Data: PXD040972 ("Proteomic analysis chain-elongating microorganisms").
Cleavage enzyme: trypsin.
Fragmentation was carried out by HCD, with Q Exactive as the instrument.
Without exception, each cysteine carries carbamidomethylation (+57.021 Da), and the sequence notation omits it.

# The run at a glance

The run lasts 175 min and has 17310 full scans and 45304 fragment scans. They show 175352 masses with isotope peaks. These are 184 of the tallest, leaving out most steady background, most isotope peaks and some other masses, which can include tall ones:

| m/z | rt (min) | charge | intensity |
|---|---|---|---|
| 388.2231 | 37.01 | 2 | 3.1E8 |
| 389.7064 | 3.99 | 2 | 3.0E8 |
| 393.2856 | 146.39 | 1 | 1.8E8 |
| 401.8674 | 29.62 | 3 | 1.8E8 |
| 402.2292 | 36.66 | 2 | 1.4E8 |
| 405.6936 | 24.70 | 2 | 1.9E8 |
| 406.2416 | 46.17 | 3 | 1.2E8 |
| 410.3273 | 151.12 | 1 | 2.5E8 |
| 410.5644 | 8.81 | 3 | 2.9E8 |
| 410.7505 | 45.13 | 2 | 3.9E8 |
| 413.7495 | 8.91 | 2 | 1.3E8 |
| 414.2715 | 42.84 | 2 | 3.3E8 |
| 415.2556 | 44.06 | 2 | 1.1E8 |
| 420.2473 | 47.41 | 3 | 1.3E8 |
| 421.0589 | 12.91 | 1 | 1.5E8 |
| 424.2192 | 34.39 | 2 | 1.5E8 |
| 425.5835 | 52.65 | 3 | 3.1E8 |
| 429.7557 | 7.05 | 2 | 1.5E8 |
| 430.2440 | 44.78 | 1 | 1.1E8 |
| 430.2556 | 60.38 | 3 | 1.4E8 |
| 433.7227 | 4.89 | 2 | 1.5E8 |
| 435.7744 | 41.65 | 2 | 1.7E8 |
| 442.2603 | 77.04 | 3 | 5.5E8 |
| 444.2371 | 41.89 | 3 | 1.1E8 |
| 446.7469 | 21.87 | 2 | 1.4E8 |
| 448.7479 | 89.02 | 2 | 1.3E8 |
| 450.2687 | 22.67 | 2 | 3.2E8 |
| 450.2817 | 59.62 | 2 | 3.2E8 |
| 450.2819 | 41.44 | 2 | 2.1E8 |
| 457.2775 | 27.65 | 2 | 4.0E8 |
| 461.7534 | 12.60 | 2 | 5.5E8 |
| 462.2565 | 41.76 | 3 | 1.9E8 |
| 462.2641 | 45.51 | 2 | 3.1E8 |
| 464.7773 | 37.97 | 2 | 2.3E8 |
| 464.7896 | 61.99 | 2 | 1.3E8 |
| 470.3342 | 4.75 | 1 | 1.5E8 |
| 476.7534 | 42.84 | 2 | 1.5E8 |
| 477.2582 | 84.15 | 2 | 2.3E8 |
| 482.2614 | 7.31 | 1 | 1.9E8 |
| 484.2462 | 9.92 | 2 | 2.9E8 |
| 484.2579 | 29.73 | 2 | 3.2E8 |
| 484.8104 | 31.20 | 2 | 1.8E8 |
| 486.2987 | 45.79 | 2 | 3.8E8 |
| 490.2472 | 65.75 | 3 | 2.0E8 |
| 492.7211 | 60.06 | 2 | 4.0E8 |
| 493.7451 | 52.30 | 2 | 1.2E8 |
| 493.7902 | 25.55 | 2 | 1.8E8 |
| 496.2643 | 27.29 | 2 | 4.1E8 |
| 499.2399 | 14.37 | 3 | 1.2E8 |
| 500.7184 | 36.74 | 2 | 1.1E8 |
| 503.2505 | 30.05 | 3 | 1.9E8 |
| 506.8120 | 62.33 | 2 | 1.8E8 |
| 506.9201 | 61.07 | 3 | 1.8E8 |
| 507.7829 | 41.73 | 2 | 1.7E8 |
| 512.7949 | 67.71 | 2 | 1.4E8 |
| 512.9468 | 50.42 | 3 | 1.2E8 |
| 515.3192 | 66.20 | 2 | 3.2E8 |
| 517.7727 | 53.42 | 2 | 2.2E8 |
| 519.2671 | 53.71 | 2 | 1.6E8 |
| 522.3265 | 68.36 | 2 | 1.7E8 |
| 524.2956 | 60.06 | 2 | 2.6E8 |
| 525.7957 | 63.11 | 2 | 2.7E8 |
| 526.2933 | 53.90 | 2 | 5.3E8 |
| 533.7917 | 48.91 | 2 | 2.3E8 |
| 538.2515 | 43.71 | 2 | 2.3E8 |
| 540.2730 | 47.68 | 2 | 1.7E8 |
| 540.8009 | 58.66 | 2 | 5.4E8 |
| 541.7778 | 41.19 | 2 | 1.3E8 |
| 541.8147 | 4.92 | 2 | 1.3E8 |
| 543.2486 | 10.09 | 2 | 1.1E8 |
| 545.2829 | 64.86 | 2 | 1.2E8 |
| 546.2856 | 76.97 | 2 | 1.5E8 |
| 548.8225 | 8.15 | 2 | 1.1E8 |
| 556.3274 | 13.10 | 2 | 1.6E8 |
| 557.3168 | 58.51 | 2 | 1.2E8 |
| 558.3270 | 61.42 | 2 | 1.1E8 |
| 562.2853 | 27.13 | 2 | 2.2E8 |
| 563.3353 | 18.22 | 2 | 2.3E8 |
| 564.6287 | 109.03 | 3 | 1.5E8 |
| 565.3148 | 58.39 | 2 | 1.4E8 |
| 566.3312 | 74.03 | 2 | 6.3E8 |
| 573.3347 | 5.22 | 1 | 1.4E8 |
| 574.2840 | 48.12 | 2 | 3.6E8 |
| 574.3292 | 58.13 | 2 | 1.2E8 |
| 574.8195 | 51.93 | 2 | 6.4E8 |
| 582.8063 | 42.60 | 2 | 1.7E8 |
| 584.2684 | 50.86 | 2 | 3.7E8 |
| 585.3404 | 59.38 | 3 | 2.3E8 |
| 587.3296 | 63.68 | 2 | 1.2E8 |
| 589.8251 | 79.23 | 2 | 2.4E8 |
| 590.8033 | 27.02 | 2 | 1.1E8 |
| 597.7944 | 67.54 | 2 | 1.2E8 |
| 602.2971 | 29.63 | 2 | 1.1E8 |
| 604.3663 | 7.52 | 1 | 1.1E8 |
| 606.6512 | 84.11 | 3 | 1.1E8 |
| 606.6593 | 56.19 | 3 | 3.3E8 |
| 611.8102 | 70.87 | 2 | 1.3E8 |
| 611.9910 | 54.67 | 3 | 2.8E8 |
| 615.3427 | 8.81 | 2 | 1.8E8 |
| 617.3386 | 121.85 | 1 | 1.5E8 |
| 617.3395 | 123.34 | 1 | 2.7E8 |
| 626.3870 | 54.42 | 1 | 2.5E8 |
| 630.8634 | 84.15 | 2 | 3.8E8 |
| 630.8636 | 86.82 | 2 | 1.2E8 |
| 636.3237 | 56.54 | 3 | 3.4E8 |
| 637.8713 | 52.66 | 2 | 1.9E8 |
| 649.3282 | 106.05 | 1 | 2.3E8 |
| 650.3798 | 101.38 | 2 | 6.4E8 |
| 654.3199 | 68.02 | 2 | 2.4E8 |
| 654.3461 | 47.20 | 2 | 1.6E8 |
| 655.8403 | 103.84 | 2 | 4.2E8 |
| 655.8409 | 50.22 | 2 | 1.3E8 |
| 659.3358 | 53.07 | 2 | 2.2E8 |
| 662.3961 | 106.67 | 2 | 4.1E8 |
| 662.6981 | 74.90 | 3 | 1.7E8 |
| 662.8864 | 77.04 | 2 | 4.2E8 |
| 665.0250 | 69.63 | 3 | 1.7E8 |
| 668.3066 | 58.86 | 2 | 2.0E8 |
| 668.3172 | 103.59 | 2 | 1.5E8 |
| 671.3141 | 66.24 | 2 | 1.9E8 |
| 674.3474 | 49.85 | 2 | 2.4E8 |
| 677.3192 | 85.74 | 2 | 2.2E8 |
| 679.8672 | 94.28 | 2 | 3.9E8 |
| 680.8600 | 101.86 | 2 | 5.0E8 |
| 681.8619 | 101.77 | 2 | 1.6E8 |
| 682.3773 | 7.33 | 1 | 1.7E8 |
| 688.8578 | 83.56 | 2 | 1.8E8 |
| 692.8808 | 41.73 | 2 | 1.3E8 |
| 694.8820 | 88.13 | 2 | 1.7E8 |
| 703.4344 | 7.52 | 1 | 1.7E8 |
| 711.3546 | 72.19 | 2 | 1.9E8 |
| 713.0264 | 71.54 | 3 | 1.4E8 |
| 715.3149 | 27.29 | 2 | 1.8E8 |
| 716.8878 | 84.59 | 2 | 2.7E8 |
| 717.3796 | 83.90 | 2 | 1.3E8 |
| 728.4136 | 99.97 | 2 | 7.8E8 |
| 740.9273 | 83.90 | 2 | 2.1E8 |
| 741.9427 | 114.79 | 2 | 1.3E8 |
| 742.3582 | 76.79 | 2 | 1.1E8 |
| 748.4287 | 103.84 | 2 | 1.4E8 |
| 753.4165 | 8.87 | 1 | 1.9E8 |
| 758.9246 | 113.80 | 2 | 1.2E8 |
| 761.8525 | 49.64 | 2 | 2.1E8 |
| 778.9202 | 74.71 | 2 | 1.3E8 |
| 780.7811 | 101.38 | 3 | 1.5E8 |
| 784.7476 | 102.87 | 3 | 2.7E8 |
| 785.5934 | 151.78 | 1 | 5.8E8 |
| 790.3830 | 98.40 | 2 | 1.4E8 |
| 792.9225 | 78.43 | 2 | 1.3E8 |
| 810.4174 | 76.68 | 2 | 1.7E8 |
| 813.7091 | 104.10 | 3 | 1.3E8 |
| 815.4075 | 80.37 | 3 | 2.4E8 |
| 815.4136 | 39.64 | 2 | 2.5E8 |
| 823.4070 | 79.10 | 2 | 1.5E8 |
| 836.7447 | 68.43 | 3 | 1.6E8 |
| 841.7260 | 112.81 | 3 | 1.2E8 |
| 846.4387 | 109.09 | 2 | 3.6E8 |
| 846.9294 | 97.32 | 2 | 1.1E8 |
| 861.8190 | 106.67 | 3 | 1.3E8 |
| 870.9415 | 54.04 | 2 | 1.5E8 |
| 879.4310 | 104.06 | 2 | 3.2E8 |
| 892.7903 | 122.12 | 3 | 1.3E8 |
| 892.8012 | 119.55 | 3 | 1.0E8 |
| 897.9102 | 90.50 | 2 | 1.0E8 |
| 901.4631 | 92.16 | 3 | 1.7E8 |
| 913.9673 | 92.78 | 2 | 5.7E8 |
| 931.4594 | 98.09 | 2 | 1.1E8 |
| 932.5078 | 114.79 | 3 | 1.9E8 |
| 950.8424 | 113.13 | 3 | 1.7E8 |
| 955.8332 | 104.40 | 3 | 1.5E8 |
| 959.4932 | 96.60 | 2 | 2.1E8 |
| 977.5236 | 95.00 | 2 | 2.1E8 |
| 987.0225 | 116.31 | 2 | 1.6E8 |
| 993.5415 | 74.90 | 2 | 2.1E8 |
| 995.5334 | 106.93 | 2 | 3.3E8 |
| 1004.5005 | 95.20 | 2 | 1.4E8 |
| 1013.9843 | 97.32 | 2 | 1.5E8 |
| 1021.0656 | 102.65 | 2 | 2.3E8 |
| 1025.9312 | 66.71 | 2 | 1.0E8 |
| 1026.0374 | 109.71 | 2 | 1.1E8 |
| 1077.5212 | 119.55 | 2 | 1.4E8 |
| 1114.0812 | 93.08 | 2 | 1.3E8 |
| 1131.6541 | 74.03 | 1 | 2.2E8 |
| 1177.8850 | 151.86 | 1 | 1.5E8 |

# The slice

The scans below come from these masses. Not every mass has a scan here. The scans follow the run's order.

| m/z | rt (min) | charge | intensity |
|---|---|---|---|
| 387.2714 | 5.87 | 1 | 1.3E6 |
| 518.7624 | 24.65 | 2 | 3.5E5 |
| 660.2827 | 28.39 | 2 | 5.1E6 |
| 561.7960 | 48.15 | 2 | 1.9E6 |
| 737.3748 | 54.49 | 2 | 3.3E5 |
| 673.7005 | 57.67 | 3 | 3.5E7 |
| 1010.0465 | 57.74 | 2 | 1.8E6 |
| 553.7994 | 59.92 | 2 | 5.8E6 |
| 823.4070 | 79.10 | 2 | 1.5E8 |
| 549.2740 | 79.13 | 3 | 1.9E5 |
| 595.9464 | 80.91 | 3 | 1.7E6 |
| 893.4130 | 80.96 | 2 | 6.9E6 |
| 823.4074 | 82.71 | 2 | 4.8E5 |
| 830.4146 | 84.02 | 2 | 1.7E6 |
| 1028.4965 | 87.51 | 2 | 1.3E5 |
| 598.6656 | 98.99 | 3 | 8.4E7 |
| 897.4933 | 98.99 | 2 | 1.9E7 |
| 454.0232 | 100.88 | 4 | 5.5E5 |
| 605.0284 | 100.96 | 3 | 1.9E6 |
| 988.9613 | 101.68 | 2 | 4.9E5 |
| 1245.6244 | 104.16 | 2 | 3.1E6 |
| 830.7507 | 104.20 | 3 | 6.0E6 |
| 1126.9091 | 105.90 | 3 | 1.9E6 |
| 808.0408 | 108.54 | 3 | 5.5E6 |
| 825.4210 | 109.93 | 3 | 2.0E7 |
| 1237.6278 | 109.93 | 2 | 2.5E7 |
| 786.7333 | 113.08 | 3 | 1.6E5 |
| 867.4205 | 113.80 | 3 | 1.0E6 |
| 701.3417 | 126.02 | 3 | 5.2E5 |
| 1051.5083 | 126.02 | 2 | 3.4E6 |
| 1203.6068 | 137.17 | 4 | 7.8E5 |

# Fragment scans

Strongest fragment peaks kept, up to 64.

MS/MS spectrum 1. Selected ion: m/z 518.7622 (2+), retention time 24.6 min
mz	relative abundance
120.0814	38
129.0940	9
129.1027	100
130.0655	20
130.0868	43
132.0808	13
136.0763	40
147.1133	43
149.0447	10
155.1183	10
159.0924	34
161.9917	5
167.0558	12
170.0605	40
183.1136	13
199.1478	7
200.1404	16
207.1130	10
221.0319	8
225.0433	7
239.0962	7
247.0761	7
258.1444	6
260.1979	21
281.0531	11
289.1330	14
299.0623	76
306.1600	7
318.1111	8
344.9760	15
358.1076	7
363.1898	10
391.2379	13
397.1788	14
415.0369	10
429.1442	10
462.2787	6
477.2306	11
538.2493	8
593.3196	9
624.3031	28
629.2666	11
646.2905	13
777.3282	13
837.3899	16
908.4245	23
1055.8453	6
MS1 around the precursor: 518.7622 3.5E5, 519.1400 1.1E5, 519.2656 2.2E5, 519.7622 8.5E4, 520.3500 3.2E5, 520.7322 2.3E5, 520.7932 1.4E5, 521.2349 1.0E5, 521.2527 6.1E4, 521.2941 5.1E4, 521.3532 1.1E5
Shortlist:
#1 KAEDMAMLK: 99%
Peak annotations: 129.1027 is y1-H2O+ | 130.0868 is y1-NH3+ | 147.1133 is y1+ | 183.1136 is b2-NH3+ | 200.1404 is b2+ | 260.1979 is y2+ | 318.1111 is int DMA | 391.2379 is y3+ | 462.2787 is y4+ | 593.3196 is y5+ | 629.2666 is b6-NH3+ | 646.2905 is b6+ | 777.3282 is b7+ | 837.3899 is y7+ | 908.4245 is y8+

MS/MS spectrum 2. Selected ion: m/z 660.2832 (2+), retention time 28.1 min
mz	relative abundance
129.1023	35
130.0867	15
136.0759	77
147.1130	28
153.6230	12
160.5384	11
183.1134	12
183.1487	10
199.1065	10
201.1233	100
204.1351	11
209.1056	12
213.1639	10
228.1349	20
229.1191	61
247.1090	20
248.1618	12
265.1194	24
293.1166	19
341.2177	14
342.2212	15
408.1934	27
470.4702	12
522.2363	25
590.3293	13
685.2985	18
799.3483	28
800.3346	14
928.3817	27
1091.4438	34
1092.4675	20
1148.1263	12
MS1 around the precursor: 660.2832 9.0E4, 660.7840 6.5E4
Shortlist:
#1 VEYENYNCTK: 99%
Peak annotations: 129.1023 is y1-H2O+ | 130.0867 is y1-NH3+ | 136.0759 is Y immonium | 147.1130 is y1+ | 201.1233 is a2+ | 229.1191 is b2+ | 248.1618 is y2+ | 265.1194 is int EY-CO | 293.1166 is int EY | 408.1934 is y3+ | 522.2363 is y4+ | 685.2985 is y5+ | 799.3483 is y6+ | 928.3817 is y7+ | 1091.4438 is y8+

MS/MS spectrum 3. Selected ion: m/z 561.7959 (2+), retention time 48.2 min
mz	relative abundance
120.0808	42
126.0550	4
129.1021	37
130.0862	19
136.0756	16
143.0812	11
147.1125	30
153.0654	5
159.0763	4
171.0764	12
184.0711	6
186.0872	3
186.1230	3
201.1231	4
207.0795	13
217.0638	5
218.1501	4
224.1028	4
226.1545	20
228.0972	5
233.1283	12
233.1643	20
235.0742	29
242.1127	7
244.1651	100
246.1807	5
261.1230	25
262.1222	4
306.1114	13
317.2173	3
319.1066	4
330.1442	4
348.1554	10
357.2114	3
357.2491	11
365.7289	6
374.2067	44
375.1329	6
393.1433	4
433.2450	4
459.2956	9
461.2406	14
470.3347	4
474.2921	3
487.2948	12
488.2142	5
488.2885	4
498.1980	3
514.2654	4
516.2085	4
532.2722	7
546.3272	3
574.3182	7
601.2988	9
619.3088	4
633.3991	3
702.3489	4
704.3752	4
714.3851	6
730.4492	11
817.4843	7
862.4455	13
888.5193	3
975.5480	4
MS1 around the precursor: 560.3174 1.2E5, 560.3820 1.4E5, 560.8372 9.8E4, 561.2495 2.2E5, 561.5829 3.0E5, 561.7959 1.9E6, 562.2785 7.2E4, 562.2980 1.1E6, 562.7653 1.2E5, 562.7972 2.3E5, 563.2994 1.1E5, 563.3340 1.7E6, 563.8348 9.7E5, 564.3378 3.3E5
Shortlist:
#1 M[+15.9949]SASPYLIPK: 99%
Peak annotations: 129.1021 is y1-H2O+ | 130.0862 is y1-NH3+ | 136.0756 is Y immonium | 147.1125 is y1+ | 159.0763 is int SA | 171.0764 is b2-CH4SO+ | 207.0795 is a2+ | 217.0638 is b2-H2O+ | 226.1545 is y2-H2O+ | 233.1283 is int PY-CO | 235.0742 is b2+ | 242.1127 is b3-CH4SO+ | 244.1651 is y2+ | 261.1230 is int PY | 306.1114 is b3+ | 330.1442 is int SPY-H2O | 348.1554 is int SPY | 357.2114 is y6-NH3++ | 357.2491 is y3+ | 365.7289 is y6++ | 374.2067 is int PYL | 375.1329 is b4-H2O+ | 393.1433 is b4+ | 461.2406 is int SPYL | 470.3347 is y4+ | 487.2948 is int PYLI | 633.3991 is y5+ | 702.3489 is b7-CH4SO+ | 730.4492 is y6+ | 817.4843 is y7+ | 888.5193 is y8+ | 975.5480 is y9+

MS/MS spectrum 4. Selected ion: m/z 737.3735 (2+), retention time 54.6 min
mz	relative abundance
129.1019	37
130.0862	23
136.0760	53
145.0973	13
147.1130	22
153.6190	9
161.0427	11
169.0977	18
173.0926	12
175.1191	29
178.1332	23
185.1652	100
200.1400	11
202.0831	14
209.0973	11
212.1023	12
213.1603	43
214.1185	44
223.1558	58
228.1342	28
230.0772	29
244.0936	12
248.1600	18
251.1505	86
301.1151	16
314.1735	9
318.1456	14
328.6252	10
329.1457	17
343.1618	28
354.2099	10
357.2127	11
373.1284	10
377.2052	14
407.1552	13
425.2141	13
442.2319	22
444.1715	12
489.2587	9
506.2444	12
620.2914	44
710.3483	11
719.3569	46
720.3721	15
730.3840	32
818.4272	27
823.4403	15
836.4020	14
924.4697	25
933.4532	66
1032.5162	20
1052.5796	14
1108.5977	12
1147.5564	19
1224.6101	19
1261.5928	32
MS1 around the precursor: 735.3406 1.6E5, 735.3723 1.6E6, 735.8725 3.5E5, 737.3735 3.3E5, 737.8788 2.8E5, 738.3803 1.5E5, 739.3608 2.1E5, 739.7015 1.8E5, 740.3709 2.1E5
Shortlist:
#1 VLNDVDVVNEETK: 99%
Peak annotations: 129.1019 is y1-H2O+ | 130.0862 is y1-NH3+ | 147.1130 is y1+ | 185.1652 is a2+ | 213.1603 is b2+ | 248.1600 is y2+ | 314.1735 is int VDV | 329.1457 is int NDV | 343.1618 is int LND | 377.2052 is y3+ | 442.2319 is b4+ | 444.1715 is int NDVD | 506.2444 is y4+ | 620.2914 is y5+ | 719.3569 is y6+ | 818.4272 is y7+ | 933.4532 is y8+ | 1032.5162 is y9+ | 1147.5564 is y10+ | 1261.5928 is y11+

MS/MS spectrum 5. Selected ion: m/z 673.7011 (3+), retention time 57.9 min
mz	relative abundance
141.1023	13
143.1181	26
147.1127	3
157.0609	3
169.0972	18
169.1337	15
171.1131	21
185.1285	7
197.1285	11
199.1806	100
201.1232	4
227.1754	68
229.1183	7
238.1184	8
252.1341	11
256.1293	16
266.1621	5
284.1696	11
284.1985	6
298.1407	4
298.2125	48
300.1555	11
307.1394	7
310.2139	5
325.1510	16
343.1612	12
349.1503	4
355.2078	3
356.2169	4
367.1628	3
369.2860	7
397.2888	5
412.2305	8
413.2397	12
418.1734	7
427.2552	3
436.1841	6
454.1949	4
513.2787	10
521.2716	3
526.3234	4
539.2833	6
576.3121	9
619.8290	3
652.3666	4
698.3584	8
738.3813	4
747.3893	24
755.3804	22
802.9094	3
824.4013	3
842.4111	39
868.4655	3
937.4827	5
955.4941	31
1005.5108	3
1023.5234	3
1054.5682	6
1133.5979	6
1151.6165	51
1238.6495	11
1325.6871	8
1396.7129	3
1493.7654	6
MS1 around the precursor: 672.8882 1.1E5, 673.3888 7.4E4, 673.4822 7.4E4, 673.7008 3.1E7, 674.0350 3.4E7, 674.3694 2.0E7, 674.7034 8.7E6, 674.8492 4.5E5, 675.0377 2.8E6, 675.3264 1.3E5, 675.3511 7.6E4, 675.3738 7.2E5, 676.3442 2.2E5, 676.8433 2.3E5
Shortlist:
#1 IIAVEPASSPVLSGGQTGAHK: 99%
Peak annotations: 141.1023 is int PA-CO | 143.1181 is int AV-CO | 147.1127 is y1+ | 169.0972 is int PA | 169.1337 is int PV-CO | 171.1131 is int AV | 185.1285 is int IA | 197.1285 is int PV | 199.1806 is a2+ | 201.1232 is int LS | 227.1754 is b2+ | 229.1183 is int VE | 238.1184 is int PAS-H2O | 256.1293 is int PAS | 266.1621 is y2-H2O+ | 284.1696 is y2+ | 284.1985 is int IAV | 298.1407 is int EPA | 298.2125 is b3+ | 300.1555 is int AVE | 310.2139 is int PVL | 343.1612 is int PASS | 355.2078 is y3+ | 412.2305 is y4+ | 413.2397 is int IAVE | 513.2787 is y5+ | 526.3234 is b5+ | 539.2833 is int PASSPV | 576.3121 is y12++ | 619.8290 is y13++ | 698.3584 is y7+ | 738.3813 is y16-H2O++ | 747.3893 is y16++ | 755.3804 is y8+ | 802.9094 is y17-H2O++ | 824.4013 is y9-H2O+ | 842.4111 is y9+ | 937.4827 is y10-H2O+ | 955.4941 is y10+ | 1054.5682 is y11+ | 1133.5979 is y12-H2O+ | 1151.6165 is y12+ | 1238.6495 is y13+ | 1325.6871 is y14+ | 1396.7129 is y15+ | 1493.7654 is y16+

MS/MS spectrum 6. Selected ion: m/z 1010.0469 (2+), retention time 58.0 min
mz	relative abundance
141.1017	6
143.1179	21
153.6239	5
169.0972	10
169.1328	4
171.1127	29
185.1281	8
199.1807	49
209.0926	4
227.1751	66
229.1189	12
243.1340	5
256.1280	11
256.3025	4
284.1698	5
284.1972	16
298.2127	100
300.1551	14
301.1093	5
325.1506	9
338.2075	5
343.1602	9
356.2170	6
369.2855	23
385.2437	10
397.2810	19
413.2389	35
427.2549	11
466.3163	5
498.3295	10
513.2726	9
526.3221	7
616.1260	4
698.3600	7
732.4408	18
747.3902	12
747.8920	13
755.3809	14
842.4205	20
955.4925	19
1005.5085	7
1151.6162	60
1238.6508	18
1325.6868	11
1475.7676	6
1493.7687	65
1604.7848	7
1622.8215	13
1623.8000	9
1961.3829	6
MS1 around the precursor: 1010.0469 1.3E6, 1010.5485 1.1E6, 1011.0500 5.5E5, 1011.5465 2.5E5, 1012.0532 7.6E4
Same neutral mass as scan 5, at another charge and at about the same time. Recurring here: scan 5's y8+, y9+, y10+, y12+, y13+, y14+, y16+ and y16++.
Shortlist:
#1 IIAVEPASSPVLSGGQTGAHK: 99%
Peak annotations: 141.1017 is int PA-CO | 143.1179 is int AV-CO | 169.0972 is int PA | 171.1127 is int AV | 185.1281 is int IA | 199.1807 is a2+ | 227.1751 is b2+ | 229.1189 is int VE | 256.1280 is int PAS | 284.1698 is y2+ | 284.1972 is int IAV | 298.2127 is b3+ | 300.1551 is int AVE | 343.1602 is int PASS | 369.2855 is a4+ | 397.2810 is b4+ | 413.2389 is int IAVE | 498.3295 is a5+ | 513.2726 is y5+ | 526.3221 is b5+ | 698.3600 is y7+ | 747.3902 is y16++ | 747.8920 is y16++ 13C | 755.3809 is y8+ | 842.4205 is y9+ | 955.4925 is y10+ | 1151.6162 is y12+ | 1238.6508 is y13+ | 1325.6868 is y14+ | 1475.7676 is y16-H2O+ | 1493.7687 is y16+ | 1604.7848 is y17-H2O+ | 1622.8215 is y17+

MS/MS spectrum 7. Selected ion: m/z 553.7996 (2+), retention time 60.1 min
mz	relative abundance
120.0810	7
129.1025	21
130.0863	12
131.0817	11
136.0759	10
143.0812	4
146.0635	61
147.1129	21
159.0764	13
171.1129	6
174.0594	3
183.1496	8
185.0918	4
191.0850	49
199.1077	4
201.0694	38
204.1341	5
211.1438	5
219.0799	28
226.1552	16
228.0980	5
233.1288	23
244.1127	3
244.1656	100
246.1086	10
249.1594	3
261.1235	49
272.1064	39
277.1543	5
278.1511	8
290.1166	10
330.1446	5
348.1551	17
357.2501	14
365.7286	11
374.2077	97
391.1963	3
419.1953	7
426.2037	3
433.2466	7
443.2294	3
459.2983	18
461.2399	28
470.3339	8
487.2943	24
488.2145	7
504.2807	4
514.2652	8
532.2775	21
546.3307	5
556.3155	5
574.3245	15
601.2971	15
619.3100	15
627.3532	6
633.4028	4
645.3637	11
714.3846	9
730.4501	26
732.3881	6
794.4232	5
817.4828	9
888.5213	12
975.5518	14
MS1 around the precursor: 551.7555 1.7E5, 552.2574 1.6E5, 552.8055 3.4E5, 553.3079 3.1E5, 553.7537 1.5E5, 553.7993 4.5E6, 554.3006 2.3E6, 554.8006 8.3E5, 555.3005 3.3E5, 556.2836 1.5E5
Against scan 3, this peptide measures about 15.99 Da lighter. Recurring here: scan 3's y3+, y4+, y5+, y6+, y6++, y7+, y8+ and y9+. Shifted by that mass: that scan's b2+ to 219.0799, b3+ to 290.1166.
Shortlist:
#1 MSASPYLIPK: 99%
Peak annotations: 129.1025 is y1-H2O+ | 130.0863 is y1-NH3+ | 136.0759 is Y immonium | 147.1129 is y1+ | 191.0850 is a2+ | 201.0694 is b2-H2O+ | 219.0799 is b2+ | 226.1552 is y2-H2O+ | 228.0980 is int SAS-H2O | 244.1656 is y2+ | 246.1086 is int SAS | 272.1064 is b3-H2O+ | 290.1166 is b3+ | 330.1446 is int SPY-H2O | 348.1551 is int SPY | 357.2501 is y3+ | 365.7286 is y6++ | 374.2077 is int PYL | 419.1953 is int ASPY | 461.2399 is int SPYL | 470.3339 is y4+ | 487.2943 is int PYLI | 633.4028 is y5+ | 730.4501 is y6+ | 817.4828 is y7+ | 888.5213 is y8+ | 975.5518 is y9+

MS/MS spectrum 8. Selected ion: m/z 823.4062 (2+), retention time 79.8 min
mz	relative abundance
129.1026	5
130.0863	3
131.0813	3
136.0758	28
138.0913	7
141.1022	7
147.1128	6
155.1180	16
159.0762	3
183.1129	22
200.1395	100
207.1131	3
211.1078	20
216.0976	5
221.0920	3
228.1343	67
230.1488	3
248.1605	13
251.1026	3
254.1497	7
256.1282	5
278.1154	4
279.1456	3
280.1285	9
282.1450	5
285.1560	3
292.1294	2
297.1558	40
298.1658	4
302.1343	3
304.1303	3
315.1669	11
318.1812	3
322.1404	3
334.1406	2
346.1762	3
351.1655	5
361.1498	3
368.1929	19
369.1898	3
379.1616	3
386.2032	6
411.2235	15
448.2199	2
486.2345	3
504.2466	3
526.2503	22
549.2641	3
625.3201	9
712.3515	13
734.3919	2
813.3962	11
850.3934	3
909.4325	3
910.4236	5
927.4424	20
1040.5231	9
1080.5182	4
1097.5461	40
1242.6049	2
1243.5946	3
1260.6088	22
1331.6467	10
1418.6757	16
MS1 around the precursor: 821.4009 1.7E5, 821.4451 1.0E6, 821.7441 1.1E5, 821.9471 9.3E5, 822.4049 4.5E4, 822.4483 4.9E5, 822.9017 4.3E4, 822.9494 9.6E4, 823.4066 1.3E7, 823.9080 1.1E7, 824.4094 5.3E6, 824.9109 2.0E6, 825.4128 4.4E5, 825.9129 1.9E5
Shortlist:
#1 NLSAYGLNTSVDYTK: 99%
Peak annotations: 129.1026 is y1-H2O+ | 130.0863 is y1-NH3+ | 131.0813 is int SA-CO | 136.0758 is Y immonium | 147.1128 is y1+ | 159.0762 is int SA | 200.1395 is a2+ | 211.1078 is b2-NH3+ | 216.0976 is int NT | 221.0920 is int YG | 228.1343 is b2+ | 230.1488 is y2-H2O+ | 248.1605 is y2+ | 285.1560 is int GLN | 292.1294 is int AYG | 297.1558 is b3-H2O+ | 302.1343 is int SVD | 304.1303 is int SAY-H2O | 315.1669 is b3+ | 322.1404 is int SAY | 368.1929 is b4-H2O+ | 379.1616 is int SAYG | 386.2032 is b4+ | 411.2235 is y3+ | 448.2199 is int YGLN | 526.2503 is y4+ | 549.2641 is b5+ | 625.3201 is y5+ | 712.3515 is y6+ | 813.3962 is y7+ | 909.4325 is y8-H2O+ | 927.4424 is y8+ | 1040.5231 is y9+ | 1080.5182 is y10-NH3+ | 1097.5461 is y10+ | 1242.6049 is y11-H2O+ | 1243.5946 is y11-NH3+ | 1260.6088 is y11+ | 1331.6467 is y12+ | 1418.6757 is y13+

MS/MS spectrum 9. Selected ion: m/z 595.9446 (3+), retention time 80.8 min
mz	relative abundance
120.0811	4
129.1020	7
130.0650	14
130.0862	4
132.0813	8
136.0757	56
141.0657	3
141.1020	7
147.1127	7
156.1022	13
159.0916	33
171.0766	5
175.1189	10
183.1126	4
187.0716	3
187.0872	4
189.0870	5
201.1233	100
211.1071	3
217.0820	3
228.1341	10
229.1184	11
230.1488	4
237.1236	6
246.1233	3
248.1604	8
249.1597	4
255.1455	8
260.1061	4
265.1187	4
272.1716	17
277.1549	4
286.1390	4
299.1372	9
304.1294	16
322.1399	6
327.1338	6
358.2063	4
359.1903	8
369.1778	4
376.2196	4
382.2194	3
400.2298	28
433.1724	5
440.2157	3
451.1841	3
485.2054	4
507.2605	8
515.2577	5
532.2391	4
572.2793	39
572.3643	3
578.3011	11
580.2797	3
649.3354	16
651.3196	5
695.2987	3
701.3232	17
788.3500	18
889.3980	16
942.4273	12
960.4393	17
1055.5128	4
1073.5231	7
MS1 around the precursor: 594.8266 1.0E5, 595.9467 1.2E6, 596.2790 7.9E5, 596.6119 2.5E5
Shortlist:
#1 DIGTYYLATSEGDQPR: 90%
Peak annotations: 136.0757 is Y immonium | 171.0766 is int TS-H2O | 175.1189 is y1+ | 187.0716 is int EG | 189.0870 is int TS | 201.1233 is a2+ | 211.1071 is b2-H2O+ | 217.0820 is int SE | 229.1184 is b2+ | 237.1236 is int TY-CO | 249.1597 is int YL-CO | 255.1455 is y2-NH3+ | 265.1187 is int TY | 272.1716 is y2+ | 277.1549 is int YL | 286.1390 is b3+ | 299.1372 is int YY-CO | 304.1294 is int GTY-H2O | 322.1399 is int GTY | 327.1338 is int YY | 369.1778 is b4-H2O+ | 382.2194 is y3-H2O+ | 400.2298 is y3+ | 440.2157 is int YYL | 485.2054 is int GTYY | 515.2577 is y4+ | 532.2391 is b5-H2O+ | 572.2793 is y5+ | 695.2987 is b6-H2O+ | 701.3232 is y6+ | 788.3500 is y7+ | 889.3980 is y8+ | 942.4273 is y9-H2O+ | 960.4393 is y9+ | 1055.5128 is y10-H2O+ | 1073.5231 is y10+

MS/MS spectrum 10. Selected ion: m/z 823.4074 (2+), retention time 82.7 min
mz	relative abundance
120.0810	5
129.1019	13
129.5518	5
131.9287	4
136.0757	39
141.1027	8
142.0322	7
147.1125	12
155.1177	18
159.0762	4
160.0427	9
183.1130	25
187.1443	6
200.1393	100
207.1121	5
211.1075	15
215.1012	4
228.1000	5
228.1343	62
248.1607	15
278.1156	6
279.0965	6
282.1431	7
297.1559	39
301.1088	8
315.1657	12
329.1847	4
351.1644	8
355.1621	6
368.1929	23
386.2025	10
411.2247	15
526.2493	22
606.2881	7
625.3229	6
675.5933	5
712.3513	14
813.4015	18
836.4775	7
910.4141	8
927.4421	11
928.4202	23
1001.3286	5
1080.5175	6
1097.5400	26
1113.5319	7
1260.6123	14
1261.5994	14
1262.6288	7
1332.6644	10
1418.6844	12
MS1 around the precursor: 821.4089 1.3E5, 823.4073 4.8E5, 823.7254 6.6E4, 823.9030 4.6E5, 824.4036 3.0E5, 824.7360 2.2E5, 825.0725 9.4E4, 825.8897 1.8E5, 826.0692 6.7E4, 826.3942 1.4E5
Same precursor as scan 8, but 3 min later. Shared peaks include that scan's y4+, y5+, y6+, y7+, y8+, y10+, y11+ and y13+.
Shortlist:
#1 NLSAYGLNTSVDYTK: 99%
Peak annotations: 129.1019 is y1-H2O+ | 136.0757 is Y immonium | 147.1125 is y1+ | 159.0762 is int SA | 200.1393 is a2+ | 211.1075 is b2-NH3+ | 215.1012 is int VD | 228.1343 is b2+ | 248.1607 is y2+ | 279.0965 is int DY | 297.1559 is b3-H2O+ | 315.1657 is b3+ | 329.1847 is int LNT | 368.1929 is b4-H2O+ | 386.2025 is b4+ | 411.2247 is y3+ | 526.2493 is y4+ | 606.2881 is b6+ | 625.3229 is y5+ | 712.3513 is y6+ | 813.4015 is y7+ | 910.4141 is y8-NH3+ | 927.4421 is y8+ | 1080.5175 is y10-NH3+ | 1097.5400 is y10+ | 1260.6123 is y11+ | 1418.6844 is y13+

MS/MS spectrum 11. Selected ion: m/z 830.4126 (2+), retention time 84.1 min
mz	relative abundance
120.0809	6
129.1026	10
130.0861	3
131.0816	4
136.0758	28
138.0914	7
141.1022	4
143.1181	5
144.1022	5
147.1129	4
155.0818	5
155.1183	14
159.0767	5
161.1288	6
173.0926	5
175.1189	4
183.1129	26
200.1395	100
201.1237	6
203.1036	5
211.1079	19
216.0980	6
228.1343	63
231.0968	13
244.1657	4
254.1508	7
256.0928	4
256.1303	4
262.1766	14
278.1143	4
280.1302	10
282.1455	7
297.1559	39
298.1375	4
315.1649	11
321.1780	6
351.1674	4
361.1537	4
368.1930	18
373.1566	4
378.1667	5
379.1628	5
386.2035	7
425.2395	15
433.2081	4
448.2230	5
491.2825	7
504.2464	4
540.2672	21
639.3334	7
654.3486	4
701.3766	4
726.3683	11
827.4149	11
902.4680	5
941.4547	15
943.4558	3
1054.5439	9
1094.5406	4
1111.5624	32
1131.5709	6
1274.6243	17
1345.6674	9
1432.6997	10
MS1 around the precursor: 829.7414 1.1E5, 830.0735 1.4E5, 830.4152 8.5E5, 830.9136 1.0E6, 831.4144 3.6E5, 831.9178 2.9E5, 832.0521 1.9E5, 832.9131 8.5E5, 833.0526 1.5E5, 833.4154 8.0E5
Shortlist: no peptide assigned

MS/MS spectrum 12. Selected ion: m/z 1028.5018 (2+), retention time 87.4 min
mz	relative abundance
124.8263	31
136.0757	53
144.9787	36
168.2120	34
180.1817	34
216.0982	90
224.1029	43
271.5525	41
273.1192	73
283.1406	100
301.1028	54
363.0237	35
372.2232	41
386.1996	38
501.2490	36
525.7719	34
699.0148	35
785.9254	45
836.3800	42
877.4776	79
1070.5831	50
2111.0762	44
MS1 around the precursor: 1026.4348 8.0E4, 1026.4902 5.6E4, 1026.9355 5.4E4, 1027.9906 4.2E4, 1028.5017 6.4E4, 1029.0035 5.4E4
Shortlist:
#1 NTGLYVQGTEDPEVEYIK via the M+1 peak: 60%
Peak annotations: 136.0757 is Y immonium | 216.0982 is b2+ | 273.1192 is b3+ | 386.1996 is b4+ | 877.4776 is y7+

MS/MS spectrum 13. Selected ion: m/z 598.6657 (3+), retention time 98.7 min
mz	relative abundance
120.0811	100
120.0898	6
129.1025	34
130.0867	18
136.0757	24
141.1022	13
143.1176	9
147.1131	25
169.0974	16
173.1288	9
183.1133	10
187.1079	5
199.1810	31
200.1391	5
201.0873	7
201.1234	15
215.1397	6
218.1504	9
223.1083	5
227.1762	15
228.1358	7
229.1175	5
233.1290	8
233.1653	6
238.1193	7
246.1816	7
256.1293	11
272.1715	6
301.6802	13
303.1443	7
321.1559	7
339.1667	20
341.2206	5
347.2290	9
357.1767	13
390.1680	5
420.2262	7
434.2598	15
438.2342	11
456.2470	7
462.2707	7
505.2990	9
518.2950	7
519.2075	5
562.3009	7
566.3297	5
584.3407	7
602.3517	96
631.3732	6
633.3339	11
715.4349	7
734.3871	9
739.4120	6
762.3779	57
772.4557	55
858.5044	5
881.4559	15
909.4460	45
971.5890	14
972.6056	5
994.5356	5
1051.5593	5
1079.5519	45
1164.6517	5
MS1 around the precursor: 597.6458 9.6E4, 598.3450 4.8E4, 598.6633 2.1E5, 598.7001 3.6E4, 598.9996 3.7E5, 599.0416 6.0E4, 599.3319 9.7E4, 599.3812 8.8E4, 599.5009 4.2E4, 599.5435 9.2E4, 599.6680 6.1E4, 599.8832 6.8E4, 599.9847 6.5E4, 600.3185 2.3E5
Shortlist:
#1 YREIAEFLGLPASTVK: 99%
Peak annotations: 120.0811 is F immonium | 129.1025 is y1-H2O+ | 130.0867 is y1-NH3+ | 136.0757 is Y immonium | 141.1022 is int PA-CO | 147.1131 is y1+ | 169.0974 is int PA | 173.1288 is int TV-CO | 183.1133 is int TV-H2O | 201.0873 is int AE | 201.1234 is int TV | 238.1193 is int PAS-H2O | 246.1816 is y2+ | 256.1293 is int PAS | 301.6802 is y6++ | 303.1443 is b2-NH3+ | 347.2290 is y3+ | 357.1767 is int PAST | 434.2598 is y4+ | 456.2470 is int PASTV | 505.2990 is y5+ | 562.3009 is b4+ | 584.3407 is y6-H2O+ | 602.3517 is y6+ | 633.3339 is b5+ | 715.4349 is y7+ | 734.3871 is a6+ | 762.3779 is b6+ | 772.4557 is y8+ | 881.4559 is a7+ | 909.4460 is b7+ | 1051.5593 is a9+ | 1079.5519 is b9+

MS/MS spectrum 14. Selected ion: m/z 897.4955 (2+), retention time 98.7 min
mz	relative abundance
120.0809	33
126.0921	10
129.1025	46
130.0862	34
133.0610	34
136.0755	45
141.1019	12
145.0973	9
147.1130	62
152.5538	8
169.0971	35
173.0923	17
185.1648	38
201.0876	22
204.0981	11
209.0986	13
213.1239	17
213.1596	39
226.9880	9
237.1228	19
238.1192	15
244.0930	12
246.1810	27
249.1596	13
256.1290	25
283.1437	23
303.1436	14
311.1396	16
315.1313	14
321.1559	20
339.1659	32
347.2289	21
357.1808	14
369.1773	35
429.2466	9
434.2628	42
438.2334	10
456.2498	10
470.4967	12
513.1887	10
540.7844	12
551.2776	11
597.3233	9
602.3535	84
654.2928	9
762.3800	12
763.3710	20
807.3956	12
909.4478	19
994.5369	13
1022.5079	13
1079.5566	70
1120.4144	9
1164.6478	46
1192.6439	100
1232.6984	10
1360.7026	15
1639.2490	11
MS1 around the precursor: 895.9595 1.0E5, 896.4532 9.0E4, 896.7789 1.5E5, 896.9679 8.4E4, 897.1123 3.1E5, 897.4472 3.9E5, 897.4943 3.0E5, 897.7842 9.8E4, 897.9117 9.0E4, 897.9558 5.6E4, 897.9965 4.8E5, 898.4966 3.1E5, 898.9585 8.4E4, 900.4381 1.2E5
The same neutral mass as scan 13, in a different charge state and at about the same time. The peaks in common include that scan's b6+, b7+, b9+, y1+, y2+, y3+, y4+ and y6+.
Shortlist:
#1 YREIAEFLGLPASTVK: 99%
Peak annotations: 120.0809 is F immonium | 129.1025 is y1-H2O+ | 130.0862 is y1-NH3+ | 136.0755 is Y immonium | 141.1019 is int PA-CO | 147.1130 is y1+ | 169.0971 is int PA | 173.0923 is int AE-CO | 201.0876 is int AE | 238.1192 is int PAS-H2O | 246.1810 is y2+ | 256.1290 is int PAS | 303.1436 is b2-NH3+ | 347.2289 is y3+ | 357.1808 is int PAST | 434.2628 is y4+ | 456.2498 is int PASTV | 602.3535 is y6+ | 762.3800 is b6+ | 909.4478 is b7+ | 1079.5566 is b9+ | 1164.6478 is a10+ | 1192.6439 is b10+ | 1232.6984 is y12+

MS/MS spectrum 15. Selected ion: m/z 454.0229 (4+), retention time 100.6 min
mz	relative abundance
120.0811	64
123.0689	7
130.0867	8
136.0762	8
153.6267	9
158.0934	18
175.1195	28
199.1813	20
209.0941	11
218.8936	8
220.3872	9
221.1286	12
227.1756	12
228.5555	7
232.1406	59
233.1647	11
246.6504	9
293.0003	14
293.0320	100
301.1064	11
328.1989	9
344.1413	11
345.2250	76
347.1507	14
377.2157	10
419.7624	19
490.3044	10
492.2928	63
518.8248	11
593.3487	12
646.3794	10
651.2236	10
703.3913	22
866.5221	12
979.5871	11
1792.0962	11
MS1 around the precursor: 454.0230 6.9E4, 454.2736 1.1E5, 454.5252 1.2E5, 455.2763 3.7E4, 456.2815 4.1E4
Shortlist:
#1 ERKPEILLIGATFIGR: 99%
Peak annotations: 120.0811 is F immonium | 158.0934 is y1-NH3+ | 175.1195 is y1+ | 199.1813 is int IL-CO | 227.1756 is int IL | 232.1406 is y2+ | 246.6504 is y4++ | 328.1989 is y3-NH3+ | 345.2250 is y3+ | 377.2157 is b6++ | 490.3044 is b8++ | 492.2928 is y4+ | 593.3487 is y5+ | 703.3913 is y7-H2O+ | 866.5221 is b7+ | 979.5871 is b8+

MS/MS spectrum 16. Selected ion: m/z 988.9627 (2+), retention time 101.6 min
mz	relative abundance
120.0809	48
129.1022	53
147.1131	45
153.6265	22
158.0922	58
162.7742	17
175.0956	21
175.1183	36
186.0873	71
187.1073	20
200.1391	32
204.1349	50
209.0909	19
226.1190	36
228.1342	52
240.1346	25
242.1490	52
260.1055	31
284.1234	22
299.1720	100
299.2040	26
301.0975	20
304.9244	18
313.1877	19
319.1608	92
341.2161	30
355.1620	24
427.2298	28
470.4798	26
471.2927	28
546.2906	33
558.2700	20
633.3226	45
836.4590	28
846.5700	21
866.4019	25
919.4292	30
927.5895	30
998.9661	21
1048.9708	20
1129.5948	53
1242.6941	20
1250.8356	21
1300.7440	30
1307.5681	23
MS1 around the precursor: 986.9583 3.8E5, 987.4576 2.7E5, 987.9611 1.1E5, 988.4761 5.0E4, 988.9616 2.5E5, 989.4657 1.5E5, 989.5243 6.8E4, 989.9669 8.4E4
Shortlist:
#1 NALQMLEEETNASGGIN[+0.9840]GK: 95%
Peak annotations: 129.1022 is y1-H2O+ | 147.1131 is y1+ | 158.0922 is a2+ | 186.0873 is b2+ | 187.1073 is y2-NH3+ | 204.1349 is y2+ | 228.1342 is int GGI | 299.1720 is b3+ | 313.1877 is int ALQ | 319.1608 is y3+ | 427.2298 is b4+ | 546.2906 is y6+ | 558.2700 is b5+ | 633.3226 is y7+

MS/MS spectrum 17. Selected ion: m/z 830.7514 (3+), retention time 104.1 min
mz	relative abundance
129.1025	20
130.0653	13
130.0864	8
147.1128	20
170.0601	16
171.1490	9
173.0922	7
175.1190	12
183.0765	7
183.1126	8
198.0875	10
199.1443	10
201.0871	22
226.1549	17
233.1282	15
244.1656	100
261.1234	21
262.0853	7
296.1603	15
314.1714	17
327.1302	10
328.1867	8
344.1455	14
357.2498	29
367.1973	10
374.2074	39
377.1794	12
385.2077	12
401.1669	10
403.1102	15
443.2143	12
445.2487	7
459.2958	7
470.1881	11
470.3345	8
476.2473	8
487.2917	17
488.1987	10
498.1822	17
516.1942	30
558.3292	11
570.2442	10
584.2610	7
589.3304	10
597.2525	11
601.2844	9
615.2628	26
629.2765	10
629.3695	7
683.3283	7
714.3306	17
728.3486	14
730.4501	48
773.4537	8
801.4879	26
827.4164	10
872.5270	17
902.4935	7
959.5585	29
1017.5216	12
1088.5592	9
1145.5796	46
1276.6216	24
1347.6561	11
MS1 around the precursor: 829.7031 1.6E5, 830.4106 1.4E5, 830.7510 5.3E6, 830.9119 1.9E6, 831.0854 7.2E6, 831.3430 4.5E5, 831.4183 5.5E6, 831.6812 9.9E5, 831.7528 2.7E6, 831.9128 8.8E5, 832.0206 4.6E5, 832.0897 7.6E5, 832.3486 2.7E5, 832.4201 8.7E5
Shortlist:
#1 IGDDDIVVVGGTENM[+15.9949]SAAPYLLPK: 99%
Peak annotations: 129.1025 is y1-H2O+ | 130.0864 is y1-NH3+ | 147.1128 is y1+ | 226.1549 is y2-H2O+ | 244.1656 is y2+ | 328.1867 is int DIV | 344.1455 is int DDI | 357.2498 is y3+ | 374.2074 is int PYL | 401.1669 is b4+ | 403.1102 is int GDDD | 443.2143 is int DDIV | 445.2487 is int APYL | 470.3345 is y4+ | 487.2917 is int PYLL | 488.1987 is a5+ | 498.1822 is b5-H2O+ | 516.1942 is b5+ | 601.2844 is a6+ | 629.2765 is b6+ | 728.3486 is b7+ | 730.4501 is y6+ | 801.4879 is y7+ | 827.4164 is b8+ | 872.5270 is y8+ | 959.5585 is y9+
Looks chimeric with: EALAMGADEAILVSDR, 2+, precursor 830.91. Ions: 175.1190 is y1+ | 201.0871 is b2+ | 314.1714 is b3+ | 377.1794 is y3+ | 385.2077 is b4+ | 476.2473 is y4+ | 589.3304 is y5+ | 773.4537 is y7+ | 902.4935 is y8+ | 1017.5216 is y9+ | 1088.5592 is y10+ | 1145.5796 is y11+ | 1276.6216 is y12+ | 1347.6561 is y13+

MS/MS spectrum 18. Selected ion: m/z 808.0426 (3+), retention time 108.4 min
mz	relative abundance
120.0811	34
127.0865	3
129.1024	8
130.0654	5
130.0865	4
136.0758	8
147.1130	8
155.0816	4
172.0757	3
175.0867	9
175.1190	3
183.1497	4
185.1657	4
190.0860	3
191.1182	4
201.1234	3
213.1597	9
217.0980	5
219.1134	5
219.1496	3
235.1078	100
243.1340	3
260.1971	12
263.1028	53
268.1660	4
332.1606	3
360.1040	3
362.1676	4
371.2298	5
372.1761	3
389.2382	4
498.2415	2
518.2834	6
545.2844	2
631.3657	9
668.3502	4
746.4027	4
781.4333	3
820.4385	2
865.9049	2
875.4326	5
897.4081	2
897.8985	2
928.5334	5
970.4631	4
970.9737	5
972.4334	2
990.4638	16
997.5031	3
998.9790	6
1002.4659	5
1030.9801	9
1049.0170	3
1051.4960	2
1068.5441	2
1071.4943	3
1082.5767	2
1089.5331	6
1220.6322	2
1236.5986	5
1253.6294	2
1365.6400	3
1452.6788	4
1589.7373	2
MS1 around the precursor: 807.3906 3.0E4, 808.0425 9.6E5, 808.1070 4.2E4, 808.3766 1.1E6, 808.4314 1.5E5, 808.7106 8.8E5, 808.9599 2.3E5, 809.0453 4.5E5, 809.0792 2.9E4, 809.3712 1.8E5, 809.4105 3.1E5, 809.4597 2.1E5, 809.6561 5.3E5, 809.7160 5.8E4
Shortlist:
#1 DFVGPLGMHSEFLDEDLEELK via the M+2 peak: 90%
Peak annotations: 120.0811 is F immonium | 127.0865 is int GP-CO | 129.1024 is y1-H2O+ | 130.0865 is y1-NH3+ | 147.1130 is y1+ | 155.0816 is int GP | 235.1078 is a2+ | 243.1340 is int LE | 260.1971 is y2+ | 263.1028 is b2+ | 268.1660 is int GPL | 360.1040 is int DED | 362.1676 is b3+ | 371.2298 is y3-H2O+ | 372.1761 is int LEE | 389.2382 is y3+ | 498.2415 is b5-H2O+ | 518.2834 is y4+ | 631.3657 is y5+ | 875.4326 is y7+ | 990.4638 is y8+

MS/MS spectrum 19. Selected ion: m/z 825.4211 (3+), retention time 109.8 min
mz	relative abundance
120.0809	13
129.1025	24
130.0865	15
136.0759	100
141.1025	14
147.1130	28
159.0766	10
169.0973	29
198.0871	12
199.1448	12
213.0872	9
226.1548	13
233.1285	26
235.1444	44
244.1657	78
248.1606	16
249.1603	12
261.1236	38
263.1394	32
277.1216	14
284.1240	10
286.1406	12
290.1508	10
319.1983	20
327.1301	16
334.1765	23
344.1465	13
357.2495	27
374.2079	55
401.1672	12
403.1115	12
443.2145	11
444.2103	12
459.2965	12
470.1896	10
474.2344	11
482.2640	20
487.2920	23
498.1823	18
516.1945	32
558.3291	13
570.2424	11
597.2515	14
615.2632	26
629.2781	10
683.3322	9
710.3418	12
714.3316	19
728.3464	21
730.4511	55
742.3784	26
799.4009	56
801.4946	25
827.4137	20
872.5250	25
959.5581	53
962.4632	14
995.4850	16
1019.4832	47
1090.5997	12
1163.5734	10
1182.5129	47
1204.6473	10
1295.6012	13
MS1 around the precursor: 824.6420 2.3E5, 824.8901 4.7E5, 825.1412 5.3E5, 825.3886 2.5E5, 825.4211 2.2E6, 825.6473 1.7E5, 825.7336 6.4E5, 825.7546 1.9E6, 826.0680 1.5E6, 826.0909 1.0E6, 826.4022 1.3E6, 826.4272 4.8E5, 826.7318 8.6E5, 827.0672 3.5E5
Against scan 17, the neutral mass is about 15.99 Da lighter. Recurring here: that scan's b8+, y1+, y2+, y3+, y6+, y7+, y8+ and y9+.
Shortlist:
#1 IGDDDIVVVGGTENMSAAPYLLPK: 99%
Peak annotations: 129.1025 is y1-H2O+ | 130.0865 is y1-NH3+ | 136.0759 is Y immonium | 147.1130 is y1+ | 226.1548 is y2-H2O+ | 244.1657 is y2+ | 286.1406 is b3+ | 344.1465 is int DDI | 357.2495 is y3+ | 374.2079 is int PYL | 401.1672 is b4+ | 403.1115 is int GDDD | 443.2145 is int DDIV | 487.2920 is int PYLL | 498.1823 is b5-H2O+ | 516.1945 is b5+ | 629.2781 is b6+ | 710.3418 is b7-H2O+ | 728.3464 is b7+ | 730.4511 is y6+ | 801.4946 is y7+ | 827.4137 is b8+ | 872.5250 is y8+ | 959.5581 is y9+ | 1090.5997 is y10+ | 1204.6473 is y11+

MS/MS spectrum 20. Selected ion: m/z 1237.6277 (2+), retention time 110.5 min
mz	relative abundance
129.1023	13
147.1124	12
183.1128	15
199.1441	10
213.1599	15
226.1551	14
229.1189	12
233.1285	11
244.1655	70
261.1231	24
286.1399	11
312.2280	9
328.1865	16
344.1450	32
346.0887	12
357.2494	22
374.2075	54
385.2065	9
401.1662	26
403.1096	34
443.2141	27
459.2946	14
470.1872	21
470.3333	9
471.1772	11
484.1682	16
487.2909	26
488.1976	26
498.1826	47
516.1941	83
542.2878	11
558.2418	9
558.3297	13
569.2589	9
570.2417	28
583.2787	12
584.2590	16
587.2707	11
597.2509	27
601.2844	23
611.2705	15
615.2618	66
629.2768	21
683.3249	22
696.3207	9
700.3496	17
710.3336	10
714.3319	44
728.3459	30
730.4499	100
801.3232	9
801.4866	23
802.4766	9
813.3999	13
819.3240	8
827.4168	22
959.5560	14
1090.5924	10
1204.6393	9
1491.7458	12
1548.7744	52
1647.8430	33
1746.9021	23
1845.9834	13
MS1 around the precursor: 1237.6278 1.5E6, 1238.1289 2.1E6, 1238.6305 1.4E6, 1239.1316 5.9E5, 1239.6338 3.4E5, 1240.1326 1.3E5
Same neutral mass as scan 19, at another charge. Recurring here: scan 19's y1+, y2+, y3+, y6+, y7+, y9+, y10+ and y11+.
Shortlist:
#1 IGDDDIVVVGGTENMSAAPYLLPK: 99%
Peak annotations: 129.1023 is y1-H2O+ | 147.1124 is y1+ | 199.1441 is int VV | 213.1599 is int IV | 226.1551 is y2-H2O+ | 229.1189 is int DI | 233.1285 is int PY-CO | 244.1655 is y2+ | 261.1231 is int PY | 286.1399 is b3+ | 312.2280 is int IVV | 328.1865 is int DIV | 344.1450 is int DDI | 346.0887 is int DDD | 357.2494 is y3+ | 374.2075 is int PYL | 401.1662 is b4+ | 403.1096 is int GDDD | 443.2141 is int DDIV | 470.3333 is y4+ | 487.2909 is int PYLL | 488.1976 is a5+ | 498.1826 is b5-H2O+ | 516.1941 is b5+ | 601.2844 is a6+ | 611.2705 is b6-H2O+ | 629.2768 is b6+ | 700.3496 is a7+ | 710.3336 is b7-H2O+ | 728.3459 is b7+ | 730.4499 is y6+ | 801.4866 is y7+ | 827.4168 is b8+ | 959.5560 is y9+ | 1090.5924 is y10+ | 1204.6393 is y11+ | 1491.7458 is y14+ | 1548.7744 is y15+ | 1647.8430 is y16+ | 1746.9021 is y17+ | 1845.9834 is y18+

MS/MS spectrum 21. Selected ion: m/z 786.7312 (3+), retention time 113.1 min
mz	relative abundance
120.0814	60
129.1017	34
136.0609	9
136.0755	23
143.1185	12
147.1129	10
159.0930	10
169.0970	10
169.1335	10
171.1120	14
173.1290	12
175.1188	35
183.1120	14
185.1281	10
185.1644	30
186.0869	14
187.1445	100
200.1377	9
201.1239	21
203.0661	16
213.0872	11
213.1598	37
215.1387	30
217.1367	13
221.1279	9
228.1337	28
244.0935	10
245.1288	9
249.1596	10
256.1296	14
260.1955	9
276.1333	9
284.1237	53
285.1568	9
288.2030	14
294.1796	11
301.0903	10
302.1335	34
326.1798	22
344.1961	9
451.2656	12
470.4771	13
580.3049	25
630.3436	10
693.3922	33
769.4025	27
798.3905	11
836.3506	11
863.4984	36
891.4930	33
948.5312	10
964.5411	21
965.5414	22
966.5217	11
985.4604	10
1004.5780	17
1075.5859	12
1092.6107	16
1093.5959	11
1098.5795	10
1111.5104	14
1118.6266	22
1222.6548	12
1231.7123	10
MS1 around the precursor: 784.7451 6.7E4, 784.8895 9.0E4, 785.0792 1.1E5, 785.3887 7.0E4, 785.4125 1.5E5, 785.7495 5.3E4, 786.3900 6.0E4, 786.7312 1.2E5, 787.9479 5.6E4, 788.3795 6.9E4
Shortlist:
#1 DSVVSCGGSATLEQTGILEYLR via the M+3 peak: 90%
Peak annotations: 136.0755 is Y immonium | 175.1188 is y1+ | 203.0661 is b2+ | 284.1237 is b3-H2O+ | 288.2030 is y2+ | 302.1335 is b3+ | 451.2656 is y3+ | 580.3049 is y4+ | 693.3922 is y5+ | 863.4984 is y7+ | 964.5411 is y8+ | 965.5414 is y8+ 13C | 1075.5859 is y9-NH3+ | 1092.6107 is y9+

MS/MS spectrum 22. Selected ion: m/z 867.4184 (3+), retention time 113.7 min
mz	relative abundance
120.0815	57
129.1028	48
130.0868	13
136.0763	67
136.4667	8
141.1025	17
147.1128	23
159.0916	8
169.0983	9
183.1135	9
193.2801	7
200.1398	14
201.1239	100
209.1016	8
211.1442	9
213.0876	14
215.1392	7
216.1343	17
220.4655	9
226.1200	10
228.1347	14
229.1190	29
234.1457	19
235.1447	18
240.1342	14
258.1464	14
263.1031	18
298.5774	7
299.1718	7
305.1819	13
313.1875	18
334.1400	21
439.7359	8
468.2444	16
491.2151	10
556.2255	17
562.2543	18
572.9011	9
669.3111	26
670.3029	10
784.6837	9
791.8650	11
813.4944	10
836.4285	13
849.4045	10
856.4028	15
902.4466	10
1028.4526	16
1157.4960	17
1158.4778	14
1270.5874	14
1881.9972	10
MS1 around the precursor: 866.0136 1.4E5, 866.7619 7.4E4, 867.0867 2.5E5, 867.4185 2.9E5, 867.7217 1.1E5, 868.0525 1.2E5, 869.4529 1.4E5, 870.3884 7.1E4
Shortlist:
#1 DIFDALNIDPSKIEGDASTEYASK via the M+1 peak: 98%
Peak annotations: 120.0815 is F immonium | 129.1028 is y1-H2O+ | 130.0868 is y1-NH3+ | 136.0763 is Y immonium | 147.1128 is y1+ | 200.1398 is int LN-CO | 201.1239 is a2+ | 213.0876 is int DP | 216.1343 is y2-H2O+ | 228.1347 is int LN | 229.1190 is b2+ | 234.1457 is y2+ | 263.1031 is int FD | 299.1718 is int ALN | 305.1819 is y3+ | 313.1875 is int PSK | 334.1400 is int FDA | 468.2444 is y4+ | 491.2151 is b4+ | 562.2543 is b5+ | 849.4045 is y16++ | 856.4028 is y8+ | 902.4466 is b8+ | 1028.4526 is y10+ | 1157.4960 is y11+ | 1270.5874 is y12+

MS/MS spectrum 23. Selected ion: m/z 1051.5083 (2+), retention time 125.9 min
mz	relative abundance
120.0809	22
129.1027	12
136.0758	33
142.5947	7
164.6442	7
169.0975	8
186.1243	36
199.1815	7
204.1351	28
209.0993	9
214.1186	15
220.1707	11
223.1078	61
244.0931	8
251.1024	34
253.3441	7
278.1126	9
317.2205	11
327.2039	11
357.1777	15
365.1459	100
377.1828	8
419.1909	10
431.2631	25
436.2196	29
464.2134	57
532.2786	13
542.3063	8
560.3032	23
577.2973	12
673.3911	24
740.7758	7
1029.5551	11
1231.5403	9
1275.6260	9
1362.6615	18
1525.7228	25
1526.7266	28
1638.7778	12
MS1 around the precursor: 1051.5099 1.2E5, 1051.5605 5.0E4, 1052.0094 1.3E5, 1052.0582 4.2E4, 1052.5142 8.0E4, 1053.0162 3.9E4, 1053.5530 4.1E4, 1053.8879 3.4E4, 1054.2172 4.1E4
Shortlist:
#1 SYNVIYSDMNEILENIGK: 99%
Peak annotations: 129.1027 is y1-H2O+ | 136.0758 is Y immonium | 186.1243 is y2-H2O+ | 204.1351 is y2+ | 214.1186 is int NV | 223.1078 is a2+ | 244.0931 is int NE | 251.1024 is b2+ | 278.1126 is int YN | 317.2205 is y3+ | 327.2039 is int NVI | 357.1777 is int NEI | 365.1459 is b3+ | 377.1828 is int YNV | 431.2631 is y4+ | 436.2196 is a4+ | 464.2134 is b4+ | 560.3032 is y5+ | 577.2973 is b5+ | 673.3911 is y6+ | 1029.5551 is y9+ | 1275.6260 is y11+ | 1362.6615 is y12+ | 1525.7228 is y13+ | 1526.7266 is y13+ 13C

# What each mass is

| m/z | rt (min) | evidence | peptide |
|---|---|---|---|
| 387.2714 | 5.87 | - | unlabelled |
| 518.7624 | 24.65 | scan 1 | KAEDMAMLK |
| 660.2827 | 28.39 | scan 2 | VEYENYNCTK |
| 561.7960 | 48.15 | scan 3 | M[+15.9949]SASPYLIPK |
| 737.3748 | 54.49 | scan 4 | VLNDVDVVNEETK |
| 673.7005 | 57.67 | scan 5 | IIAVEPASSPVLSGGQTGAHK |
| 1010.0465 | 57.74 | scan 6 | IIAVEPASSPVLSGGQTGAHK |
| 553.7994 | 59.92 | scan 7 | MSASPYLIPK |
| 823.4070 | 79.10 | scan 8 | NLSAYGLNTSVDYTK |
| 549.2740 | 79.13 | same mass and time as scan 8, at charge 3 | NLSAYGLNTSVDYTK |
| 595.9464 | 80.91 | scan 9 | DIGTYYLATSEGDQPR |
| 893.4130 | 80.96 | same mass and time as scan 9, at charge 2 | DIGTYYLATSEGDQPR |
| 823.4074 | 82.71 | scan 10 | NLSAYGLNTSVDYTK |
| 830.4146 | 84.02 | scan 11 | unlabelled |
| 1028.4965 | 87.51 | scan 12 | NTGLYVQGTEDPEVEYIK via the M+1 peak (uncertain) |
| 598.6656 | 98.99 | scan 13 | YREIAEFLGLPASTVK |
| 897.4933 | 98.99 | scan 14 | YREIAEFLGLPASTVK |
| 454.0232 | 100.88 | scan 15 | ERKPEILLIGATFIGR |
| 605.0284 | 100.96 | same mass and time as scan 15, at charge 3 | ERKPEILLIGATFIGR |
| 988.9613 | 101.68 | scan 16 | NALQMLEEETNASGGIN[+0.9840]GK |
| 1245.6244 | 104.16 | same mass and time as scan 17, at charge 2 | IGDDDIVVVGGTENM[+15.9949]SAAPYLLPK |
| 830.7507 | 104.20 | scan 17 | IGDDDIVVVGGTENM[+15.9949]SAAPYLLPK |
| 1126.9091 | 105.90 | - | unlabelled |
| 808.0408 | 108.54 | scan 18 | DFVGPLGMHSEFLDEDLEELK via the M+2 peak |
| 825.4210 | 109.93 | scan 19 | IGDDDIVVVGGTENMSAAPYLLPK |
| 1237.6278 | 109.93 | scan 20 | IGDDDIVVVGGTENMSAAPYLLPK |
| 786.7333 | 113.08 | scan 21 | DSVVSCGGSATLEQTGILEYLR via the M+3 peak |
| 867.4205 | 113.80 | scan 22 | DIFDALNIDPSKIEGDASTEYASK via the M+1 peak |
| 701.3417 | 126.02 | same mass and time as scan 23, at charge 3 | SYNVIYSDMNEILENIGK |
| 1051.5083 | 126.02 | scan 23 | SYNVIYSDMNEILENIGK |
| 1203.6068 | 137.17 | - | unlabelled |